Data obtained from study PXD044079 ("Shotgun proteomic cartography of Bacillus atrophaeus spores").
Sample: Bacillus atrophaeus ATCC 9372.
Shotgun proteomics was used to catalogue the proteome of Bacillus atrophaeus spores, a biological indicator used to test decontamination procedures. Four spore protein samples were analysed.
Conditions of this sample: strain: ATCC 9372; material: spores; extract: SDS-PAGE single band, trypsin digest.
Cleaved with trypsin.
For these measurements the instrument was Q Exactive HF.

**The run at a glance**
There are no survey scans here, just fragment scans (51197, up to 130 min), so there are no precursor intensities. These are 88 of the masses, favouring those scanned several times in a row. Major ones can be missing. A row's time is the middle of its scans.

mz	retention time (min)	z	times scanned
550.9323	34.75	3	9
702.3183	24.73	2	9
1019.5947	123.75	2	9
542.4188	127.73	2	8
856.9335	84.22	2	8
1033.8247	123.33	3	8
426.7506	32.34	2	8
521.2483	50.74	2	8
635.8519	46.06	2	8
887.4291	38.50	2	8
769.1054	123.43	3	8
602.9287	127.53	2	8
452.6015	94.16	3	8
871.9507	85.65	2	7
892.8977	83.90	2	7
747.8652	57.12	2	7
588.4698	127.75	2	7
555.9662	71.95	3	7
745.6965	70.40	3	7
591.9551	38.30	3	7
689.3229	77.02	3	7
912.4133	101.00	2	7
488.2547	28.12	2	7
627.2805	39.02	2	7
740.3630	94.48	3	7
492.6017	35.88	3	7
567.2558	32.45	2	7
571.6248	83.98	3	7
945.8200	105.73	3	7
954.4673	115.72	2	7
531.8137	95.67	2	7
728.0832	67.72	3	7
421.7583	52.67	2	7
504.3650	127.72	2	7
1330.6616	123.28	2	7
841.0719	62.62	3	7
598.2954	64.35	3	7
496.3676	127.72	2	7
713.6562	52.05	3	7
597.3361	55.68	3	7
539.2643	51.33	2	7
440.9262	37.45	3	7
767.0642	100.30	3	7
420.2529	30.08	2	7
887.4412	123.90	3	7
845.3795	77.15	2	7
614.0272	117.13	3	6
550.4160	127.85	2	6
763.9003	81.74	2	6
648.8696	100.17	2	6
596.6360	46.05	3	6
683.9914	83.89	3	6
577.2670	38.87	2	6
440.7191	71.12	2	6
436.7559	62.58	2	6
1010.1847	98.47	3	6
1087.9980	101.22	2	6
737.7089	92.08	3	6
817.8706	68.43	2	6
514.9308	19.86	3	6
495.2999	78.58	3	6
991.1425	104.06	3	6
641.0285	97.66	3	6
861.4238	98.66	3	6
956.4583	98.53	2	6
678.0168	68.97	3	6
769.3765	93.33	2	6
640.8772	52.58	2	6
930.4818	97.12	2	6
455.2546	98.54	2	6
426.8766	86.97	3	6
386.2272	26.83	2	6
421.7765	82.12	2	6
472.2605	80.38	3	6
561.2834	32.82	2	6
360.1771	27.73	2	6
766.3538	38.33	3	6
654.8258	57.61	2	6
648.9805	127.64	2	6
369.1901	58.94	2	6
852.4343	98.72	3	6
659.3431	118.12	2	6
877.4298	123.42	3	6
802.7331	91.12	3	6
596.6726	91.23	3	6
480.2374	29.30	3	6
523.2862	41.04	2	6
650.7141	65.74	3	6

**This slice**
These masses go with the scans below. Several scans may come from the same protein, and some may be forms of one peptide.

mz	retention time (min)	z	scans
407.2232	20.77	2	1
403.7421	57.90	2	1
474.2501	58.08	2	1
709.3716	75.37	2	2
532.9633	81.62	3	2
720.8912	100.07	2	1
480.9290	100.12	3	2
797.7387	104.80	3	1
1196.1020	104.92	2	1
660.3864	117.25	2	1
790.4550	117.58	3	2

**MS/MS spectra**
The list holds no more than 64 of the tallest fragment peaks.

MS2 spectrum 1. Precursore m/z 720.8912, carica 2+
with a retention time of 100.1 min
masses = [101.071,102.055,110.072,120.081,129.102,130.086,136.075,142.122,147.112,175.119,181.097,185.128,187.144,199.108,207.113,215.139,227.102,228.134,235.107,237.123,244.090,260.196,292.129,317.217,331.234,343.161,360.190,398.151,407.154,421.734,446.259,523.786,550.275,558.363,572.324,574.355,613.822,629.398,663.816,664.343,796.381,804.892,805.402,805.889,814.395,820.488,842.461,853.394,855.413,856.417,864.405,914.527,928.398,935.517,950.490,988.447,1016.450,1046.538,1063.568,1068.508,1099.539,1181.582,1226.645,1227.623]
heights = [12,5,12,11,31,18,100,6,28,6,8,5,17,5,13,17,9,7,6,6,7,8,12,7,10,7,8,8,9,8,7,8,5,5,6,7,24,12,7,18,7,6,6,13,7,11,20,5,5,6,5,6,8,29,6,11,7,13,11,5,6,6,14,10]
Candidate: LTYQDVFKDALK
Reliability: confident
Annotated peaks: 147.11 [y_1+], 260.20 [y_2+], 331.23 [y_3+], 446.26 [y_4+], 574.36 [y_5+], 820.49 [y_7+], 935.52 [y_8+], 1063.57 [y_9+], 1226.65 [y_10+], 613.82 [y_10++], 664.34 [y_11++], 215.14 [b_2+], 1181.58 [b_10+], 129.10 [y_1-H2O+], 130.09 [y_1-NH3+], 360.19 [b_3-H2O+], 187.14 [a_2+], 185.13 [int. AL], 244.09 [int. QD], 292.13 [int. YQ], 343.16 [int. QDV], 407.15 [int. YQD], 101.07 [immonium Q], 120.08 [immonium F], 136.08 [immonium Y]

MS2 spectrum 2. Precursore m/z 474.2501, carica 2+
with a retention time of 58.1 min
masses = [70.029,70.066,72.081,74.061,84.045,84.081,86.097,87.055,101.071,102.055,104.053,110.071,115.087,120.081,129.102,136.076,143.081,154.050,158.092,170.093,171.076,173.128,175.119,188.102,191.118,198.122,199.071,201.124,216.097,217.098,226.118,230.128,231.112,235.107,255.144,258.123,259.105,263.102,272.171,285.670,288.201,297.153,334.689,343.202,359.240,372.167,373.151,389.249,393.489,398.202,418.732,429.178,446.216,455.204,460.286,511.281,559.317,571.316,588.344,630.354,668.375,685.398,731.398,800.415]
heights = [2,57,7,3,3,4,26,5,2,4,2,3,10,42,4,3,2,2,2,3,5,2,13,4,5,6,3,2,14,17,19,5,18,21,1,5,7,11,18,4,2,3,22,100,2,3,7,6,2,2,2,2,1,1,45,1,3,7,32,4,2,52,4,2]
Candidate: FDPQATLR
Reliability: confident
Annotated peaks: 175.12 [y_1+], 288.20 [y_2+], 389.25 [y_3+], 460.29 [y_4+], 588.34 [y_5+], 685.40 [y_6+], 343.20 [y_6++], 263.10 [b_2+], 158.09 [y_1-NH3+], 571.32 [y_5-NH3+], 285.67 [y_5-H2O++], 668.38 [y_6-NH3+], 334.69 [y_6-NH3++], 235.11 [a_2+], 198.12 [int. PQ-CO], 226.12 [int. PQ], 297.15 [int. PQA], 398.20 [int. PQAT], 70.07 [immonium P], 74.06 [immonium T], 84.05 [immonium Q-NH3], 86.10 [immonium L/I], 101.07 [immonium Q], 120.08 [immonium F]

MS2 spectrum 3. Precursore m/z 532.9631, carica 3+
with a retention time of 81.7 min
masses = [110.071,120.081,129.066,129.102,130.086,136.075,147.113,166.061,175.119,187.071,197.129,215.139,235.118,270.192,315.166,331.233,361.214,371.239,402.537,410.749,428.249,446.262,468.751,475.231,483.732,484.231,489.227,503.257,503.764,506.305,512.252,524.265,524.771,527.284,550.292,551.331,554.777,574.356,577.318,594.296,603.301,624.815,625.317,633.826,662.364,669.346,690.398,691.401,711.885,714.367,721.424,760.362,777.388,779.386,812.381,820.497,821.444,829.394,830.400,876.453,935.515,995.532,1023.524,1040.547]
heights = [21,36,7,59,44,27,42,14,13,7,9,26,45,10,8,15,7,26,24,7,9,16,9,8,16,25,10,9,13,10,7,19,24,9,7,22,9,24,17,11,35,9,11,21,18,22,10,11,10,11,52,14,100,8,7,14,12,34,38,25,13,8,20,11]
Relative to scan 1, this peptide measures about 156.10 Da heavier. Recurring here: that scan's y_1+, y_3+, y_4+, y_5+, y_7+ and y_8+. Moved by the same mass: that scan's b_2+ to 371.24 (b_3+ here).
Candidate: RLTYQDVFKDALK
Reliability: confident
Annotated peaks: 147.11 [y_1+], 331.23 [y_3+], 446.26 [y_4+], 574.36 [y_5+], 721.42 [y_6+], 361.21 [y_6++], 820.50 [y_7+], 410.75 [y_7++], 935.52 [y_8+], 270.19 [b_2+], 371.24 [b_3+], 662.36 [b_5+], 777.39 [b_6+], 876.45 [b_7+], 1023.52 [b_8+], 633.83 [b_10++], 669.35 [b_11++], 129.10 [y_1-H2O+], 130.09 [y_1-NH3+], 428.25 [y_4-H2O+], 711.89 [y_12-H2O++], 760.36 [b_6-NH3+], 503.26 [b_8-H2O++], 624.82 [b_10-H2O++], 625.32 [b_10-NH3++], 995.53 [a_8+], 527.28 [precursor-NH3+++], 187.07 [int. DA], 197.13 [int. LT-H2O], 215.14 [int. LT], 315.17 [int. KDA], 120.08 [immonium F], 136.08 [immonium Y]

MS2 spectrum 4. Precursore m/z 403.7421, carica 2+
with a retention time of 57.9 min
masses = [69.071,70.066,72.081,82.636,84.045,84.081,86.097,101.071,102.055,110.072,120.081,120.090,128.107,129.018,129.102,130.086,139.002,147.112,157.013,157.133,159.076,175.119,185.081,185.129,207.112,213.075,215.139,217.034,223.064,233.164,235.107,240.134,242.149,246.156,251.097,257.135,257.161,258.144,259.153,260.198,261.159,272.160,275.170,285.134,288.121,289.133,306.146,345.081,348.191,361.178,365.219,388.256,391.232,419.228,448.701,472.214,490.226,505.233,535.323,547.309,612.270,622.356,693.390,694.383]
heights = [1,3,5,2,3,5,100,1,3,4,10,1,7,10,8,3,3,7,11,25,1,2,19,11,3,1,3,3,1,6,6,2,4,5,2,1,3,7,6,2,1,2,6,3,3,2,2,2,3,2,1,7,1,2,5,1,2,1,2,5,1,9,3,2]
Candidate: LASFLQK
Reliability: confident
Annotated peaks: 147.11 [y_1+], 275.17 [y_2+], 388.26 [y_3+], 535.32 [y_4+], 622.36 [y_5+], 693.39 [y_6+], 185.13 [b_2+], 272.16 [b_3+], 419.23 [b_4+], 129.10 [y_1-H2O+], 130.09 [y_1-NH3+], 257.16 [y_2-H2O+], 258.14 [y_2-NH3+], 157.13 [a_2+], 391.23 [a_4+], 159.08 [int. AS], 207.11 [int. SF-CO], 233.16 [int. FL-CO], 235.11 [int. SF], 242.15 [int. LQ], 261.16 [int. FL], 306.15 [int. ASF], 348.19 [int. SFL], 84.05 [immonium Q-NH3], 84.08 [immonium K-NH3], 86.10 [immonium L/I], 101.07 [immonium Q], 120.08 [immonium F]

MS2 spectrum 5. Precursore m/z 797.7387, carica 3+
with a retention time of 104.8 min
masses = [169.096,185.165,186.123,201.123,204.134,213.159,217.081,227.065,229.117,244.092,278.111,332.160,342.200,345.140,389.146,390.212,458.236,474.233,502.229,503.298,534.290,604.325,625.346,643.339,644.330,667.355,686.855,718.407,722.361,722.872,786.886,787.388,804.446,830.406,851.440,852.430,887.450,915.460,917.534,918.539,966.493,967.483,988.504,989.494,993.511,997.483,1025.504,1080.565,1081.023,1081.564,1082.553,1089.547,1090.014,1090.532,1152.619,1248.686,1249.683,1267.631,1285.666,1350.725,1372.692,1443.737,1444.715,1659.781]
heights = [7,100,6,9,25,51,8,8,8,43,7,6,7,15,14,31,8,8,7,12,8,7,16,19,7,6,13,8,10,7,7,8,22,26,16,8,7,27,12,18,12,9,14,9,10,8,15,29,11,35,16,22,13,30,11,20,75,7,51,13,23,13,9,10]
Candidate: LVEGYGLSEASPVTHSNFLWGK
Reliability: confident
Annotated peaks: 204.13 [y_2+], 390.21 [y_3+], 503.30 [y_4+], 851.44 [y_7+], 988.50 [y_8+], 1089.55 [y_9+], 1285.67 [y_11+], 643.34 [y_11++], 1372.69 [y_12+], 686.86 [y_12++], 1443.74 [y_13+], 722.36 [y_13++], 786.89 [y_14++], 1659.78 [y_15+], 830.41 [y_15++], 915.46 [y_17++], 1025.50 [y_19++], 1090.01 [y_20++], 213.16 [b_2+], 342.20 [b_3+], 186.12 [y_2-H2O+], 1081.02 [y_20-H2O++], 185.17 [a_2+], 201.12 [int. LS], 217.08 [int. SE], 229.12 [int. VE], 278.11 [int. GYG], 787.39 [y_14++ M+1]

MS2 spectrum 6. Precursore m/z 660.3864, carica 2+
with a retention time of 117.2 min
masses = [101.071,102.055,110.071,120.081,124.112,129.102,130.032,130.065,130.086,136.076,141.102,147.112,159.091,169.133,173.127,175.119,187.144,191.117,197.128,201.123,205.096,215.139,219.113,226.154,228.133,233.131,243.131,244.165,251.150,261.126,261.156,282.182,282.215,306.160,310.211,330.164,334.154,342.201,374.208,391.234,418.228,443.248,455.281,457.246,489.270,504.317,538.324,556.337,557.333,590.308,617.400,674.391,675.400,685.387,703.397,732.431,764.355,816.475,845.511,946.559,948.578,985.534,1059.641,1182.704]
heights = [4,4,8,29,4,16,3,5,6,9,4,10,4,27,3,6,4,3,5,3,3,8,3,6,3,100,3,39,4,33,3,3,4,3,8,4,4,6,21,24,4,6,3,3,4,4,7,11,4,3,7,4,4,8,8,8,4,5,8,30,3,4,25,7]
Candidate: M[Oxidation]IITLDLLFPK
Reliability: confident
Annotated peaks: 147.11 [y_1+], 244.17 [y_2+], 391.23 [y_3+], 504.32 [y_4+], 617.40 [y_5+], 732.43 [y_6+], 845.51 [y_7+], 946.56 [y_8+], 1059.64 [y_9+], 261.13 [b_2+], 374.21 [b_3+], 129.10 [y_1-H2O+], 130.09 [y_1-NH3+], 226.15 [y_2-H2O+], 197.13 [b_2-CH4SO+], 310.21 [b_3-CH4SO+], 457.25 [b_4-H2O+], 233.13 [a_2+], 187.14 [int. IT-CO], 215.14 [int. IT], 330.16 [int. TLD], 342.20 [int. LDL], 443.25 [int. ITLD], 489.27 [int. DLLF], 120.08 [immonium F]

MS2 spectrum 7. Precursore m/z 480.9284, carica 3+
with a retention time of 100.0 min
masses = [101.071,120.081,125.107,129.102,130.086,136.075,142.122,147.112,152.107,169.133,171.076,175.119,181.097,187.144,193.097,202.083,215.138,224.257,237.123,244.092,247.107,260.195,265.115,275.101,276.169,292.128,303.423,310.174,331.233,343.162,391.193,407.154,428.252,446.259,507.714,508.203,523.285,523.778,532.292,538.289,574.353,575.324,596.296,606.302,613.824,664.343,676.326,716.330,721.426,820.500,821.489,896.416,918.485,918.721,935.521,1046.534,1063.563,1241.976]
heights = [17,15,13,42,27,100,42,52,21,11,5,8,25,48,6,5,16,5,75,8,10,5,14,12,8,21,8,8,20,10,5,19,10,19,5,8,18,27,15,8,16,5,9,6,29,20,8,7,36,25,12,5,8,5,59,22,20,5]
The same neutral mass as scan 1, at another charge and at about the same time. Shared peaks include that scan's y_3+, y_4+, y_5+, y_7+, y_8+, y_9+, y_10++ and y_11++.
Candidate: LTYQDVFKDALK
Reliability: confident
Annotated peaks: 147.11 [y_1+], 260.20 [y_2+], 331.23 [y_3+], 446.26 [y_4+], 574.35 [y_5+], 721.43 [y_6+], 820.50 [y_7+], 935.52 [y_8+], 1063.56 [y_9+], 532.29 [y_9++], 613.82 [y_10++], 664.34 [y_11++], 215.14 [b_2+], 129.10 [y_1-H2O+], 130.09 [y_1-NH3+], 428.25 [y_4-H2O+], 918.49 [y_8-NH3+], 1046.53 [y_9-NH3+], 523.29 [y_9-H2O++], 523.78 [y_9-NH3++], 187.14 [a_2+], 237.12 [int. TY-CO], 244.09 [int. QD], 247.11 [int. TY-H2O], 265.12 [int. TY], 276.17 [int. FK], 292.13 [int. YQ], 343.16 [int. QDV], 391.19 [int. FKD], 407.15 [int. YQD], 508.20 [int. TYQD], 101.07 [immonium Q], 120.08 [immonium F], 136.08 [immonium Y]

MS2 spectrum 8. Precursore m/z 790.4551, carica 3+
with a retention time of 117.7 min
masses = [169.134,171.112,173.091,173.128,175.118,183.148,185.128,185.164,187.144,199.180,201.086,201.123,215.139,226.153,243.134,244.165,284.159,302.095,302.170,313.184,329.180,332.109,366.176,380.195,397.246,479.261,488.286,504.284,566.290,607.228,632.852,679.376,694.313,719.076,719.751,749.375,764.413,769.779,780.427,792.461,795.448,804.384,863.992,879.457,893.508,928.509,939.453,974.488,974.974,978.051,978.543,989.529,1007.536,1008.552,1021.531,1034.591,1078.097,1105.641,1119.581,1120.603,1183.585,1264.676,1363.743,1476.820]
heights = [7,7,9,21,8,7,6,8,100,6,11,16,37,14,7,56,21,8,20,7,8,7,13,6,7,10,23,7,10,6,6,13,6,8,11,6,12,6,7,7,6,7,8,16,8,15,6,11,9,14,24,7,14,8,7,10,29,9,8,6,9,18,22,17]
Candidate: TLSIVEHIIVSGIKDYLPFPK
Reliability: confident
Annotated peaks: 244.17 [y_2+], 488.29 [y_4+], 879.46 [y_7+], 504.28 [y_8++], 1264.68 [y_11+], 632.85 [y_11++], 1363.74 [y_12+], 1476.82 [y_13+], 863.99 [y_15++], 928.51 [y_16++], 978.05 [y_17++], 1034.59 [y_18++], 1078.10 [y_19++], 719.08 [y_19+++], 215.14 [b_2+], 302.17 [b_3+], 780.43 [b_7+], 893.51 [b_8+], 1105.64 [b_10+], 226.15 [y_2-H2O+], 989.53 [y_8-H2O+], 284.16 [b_3-H2O+], 397.25 [b_4-H2O+], 187.14 [a_2+], 171.11 [int. GI], 173.13 [int. LS-CO], 201.12 [int. LS], 366.18 [int. VEH], 479.26 [int. IVEH]

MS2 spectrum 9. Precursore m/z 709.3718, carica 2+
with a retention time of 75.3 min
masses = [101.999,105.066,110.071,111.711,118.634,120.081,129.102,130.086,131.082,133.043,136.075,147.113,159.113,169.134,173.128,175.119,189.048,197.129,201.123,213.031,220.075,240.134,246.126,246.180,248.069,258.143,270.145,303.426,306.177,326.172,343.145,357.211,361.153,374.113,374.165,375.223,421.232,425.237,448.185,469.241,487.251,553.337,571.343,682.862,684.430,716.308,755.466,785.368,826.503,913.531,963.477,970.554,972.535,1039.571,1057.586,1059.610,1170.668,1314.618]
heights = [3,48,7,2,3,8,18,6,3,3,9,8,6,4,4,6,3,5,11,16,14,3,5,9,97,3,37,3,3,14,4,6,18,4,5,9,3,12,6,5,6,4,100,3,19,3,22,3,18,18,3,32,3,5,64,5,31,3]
Candidate: SC[Carbamidomethyl]LSGSAALPVEVK
Reliability: confident
Annotated peaks: 147.11 [y_1+], 246.18 [y_2+], 375.22 [y_3+], 571.34 [y_5+], 684.43 [y_6+], 755.47 [y_7+], 826.50 [y_8+], 913.53 [y_9+], 970.55 [y_10+], 1057.59 [y_11+], 1170.67 [y_12+], 248.07 [b_2+], 361.15 [b_3+], 448.19 [b_4+], 129.10 [y_1-H2O+], 130.09 [y_1-NH3+], 357.21 [y_3-H2O+], 553.34 [y_5-H2O+], 1039.57 [y_11-H2O+], 343.15 [b_3-H2O+], 716.31 [b_8-H2O+], 220.08 [a_2+], 169.13 [int. PV-CO], 173.13 [int. LS-CO], 197.13 [int. PV], 201.12 [int. LS], 240.13 [int. LSG-H2O], 258.14 [int. LSG], 326.17 [int. PVE], 425.24 [int. PVEV], 133.04 [immonium C(cam)]

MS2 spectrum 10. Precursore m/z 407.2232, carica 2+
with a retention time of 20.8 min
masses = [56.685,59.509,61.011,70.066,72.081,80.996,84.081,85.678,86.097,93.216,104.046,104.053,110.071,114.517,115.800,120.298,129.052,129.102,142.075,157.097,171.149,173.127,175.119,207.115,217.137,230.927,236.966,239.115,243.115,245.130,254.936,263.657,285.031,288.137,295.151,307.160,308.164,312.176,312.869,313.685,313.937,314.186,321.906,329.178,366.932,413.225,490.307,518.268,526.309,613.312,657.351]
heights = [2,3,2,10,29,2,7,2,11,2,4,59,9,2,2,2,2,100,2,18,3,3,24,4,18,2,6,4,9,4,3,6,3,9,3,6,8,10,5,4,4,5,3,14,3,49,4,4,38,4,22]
Candidate: GVMLTHR
Reliability: confident
Annotated peaks: 175.12 [y_1+], 312.18 [y_2+], 413.23 [y_3+], 526.31 [y_4+], 263.66 [y_4++], 657.35 [y_5+], 329.18 [y_5++], 157.10 [b_2+], 288.14 [b_3+], 295.15 [y_2-NH3+], 129.10 [a_2+], 217.14 [int. ML-CO], 239.12 [int. TH], 245.13 [int. ML], 72.08 [immonium V], 86.10 [immonium L/I], 104.05 [immonium M], 110.07 [immonium H]

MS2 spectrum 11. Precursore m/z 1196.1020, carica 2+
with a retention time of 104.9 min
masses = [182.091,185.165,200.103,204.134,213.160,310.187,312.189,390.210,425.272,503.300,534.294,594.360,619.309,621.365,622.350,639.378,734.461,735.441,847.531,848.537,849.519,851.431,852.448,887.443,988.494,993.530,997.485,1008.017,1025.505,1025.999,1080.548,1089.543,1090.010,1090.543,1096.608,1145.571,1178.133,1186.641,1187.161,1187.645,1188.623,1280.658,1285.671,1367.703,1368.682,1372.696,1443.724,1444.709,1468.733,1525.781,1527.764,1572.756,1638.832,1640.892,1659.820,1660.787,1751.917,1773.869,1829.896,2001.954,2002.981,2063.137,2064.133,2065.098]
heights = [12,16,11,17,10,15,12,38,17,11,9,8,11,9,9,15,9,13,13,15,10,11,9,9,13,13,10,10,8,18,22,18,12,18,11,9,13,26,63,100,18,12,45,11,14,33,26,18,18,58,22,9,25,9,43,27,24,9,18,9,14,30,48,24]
Same neutral mass as scan 5, in a different charge state and at about the same time. Recurring here: that scan's y_7+, y_8+, y_9+, y_11+, y_12+, y_13+, y_19++ and y_20++.
Candidate: LVEGYGLSEASPVTHSNFLWGK
Reliability: confident
Annotated peaks: 204.13 [y_2+], 390.21 [y_3+], 503.30 [y_4+], 851.43 [y_7+], 988.49 [y_8+], 1089.54 [y_9+], 1188.62 [y_10+], 1285.67 [y_11+], 1372.70 [y_12+], 1443.72 [y_13+], 1572.76 [y_14+], 1659.82 [y_15+], 1829.90 [y_17+], 1025.51 [y_19++], 1090.01 [y_20++], 213.16 [b_2+], 619.31 [b_6+], 2001.95 [b_19+], 185.17 [a_2+], 1026.00 [y_19++ M+1], 1090.54 [y_9+ M+1]

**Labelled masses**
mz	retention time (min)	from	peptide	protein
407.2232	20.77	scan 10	GVMLTHR	Long-chain-fatty-acid--CoA ligase (A0ABM5M014)
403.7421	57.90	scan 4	LASFLQK	Long-chain-fatty-acid--CoA ligase (A0ABM5M014)
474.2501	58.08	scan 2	FDPQATLR	Long-chain-fatty-acid--CoA ligase (A0ABM5M014)
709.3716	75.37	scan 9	SC[Carbamidomethyl]LSGSAALPVEVK	Long-chain-fatty-acid--CoA ligase (A0ABM5M014)
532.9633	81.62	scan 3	RLTYQDVFKDALK	Long-chain-fatty-acid--CoA ligase (A0ABM5M014)
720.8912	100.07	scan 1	LTYQDVFKDALK	Long-chain-fatty-acid--CoA ligase (A0ABM5M014)
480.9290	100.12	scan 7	LTYQDVFKDALK	Long-chain-fatty-acid--CoA ligase (A0ABM5M014)
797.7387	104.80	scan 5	LVEGYGLSEASPVTHSNFLWGK	Long-chain-fatty-acid--CoA ligase (A0ABM5M014)
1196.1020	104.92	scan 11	LVEGYGLSEASPVTHSNFLWGK	Long-chain-fatty-acid--CoA ligase (A0ABM5M014)
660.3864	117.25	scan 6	M[Oxidation]IITLDLLFPK	Long-chain-fatty-acid--CoA ligase (A0ABM5M014)
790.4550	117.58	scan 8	TLSIVEHIIVSGIKDYLPFPK	Long-chain-fatty-acid--CoA ligase (A0ABM5M014)

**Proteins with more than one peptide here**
- Scans 1, 2, 3, 4, 5, 6, 7, 8, 9, 10 and 11: 9 peptides of Long-chain-fatty-acid--CoA ligase (BATR1942_12040, A0ABM5M014). These scans cover residues 49-68, 124-134, 140-160, 223-229, 284-291, 327-340 and 351-372 of its 562 residues.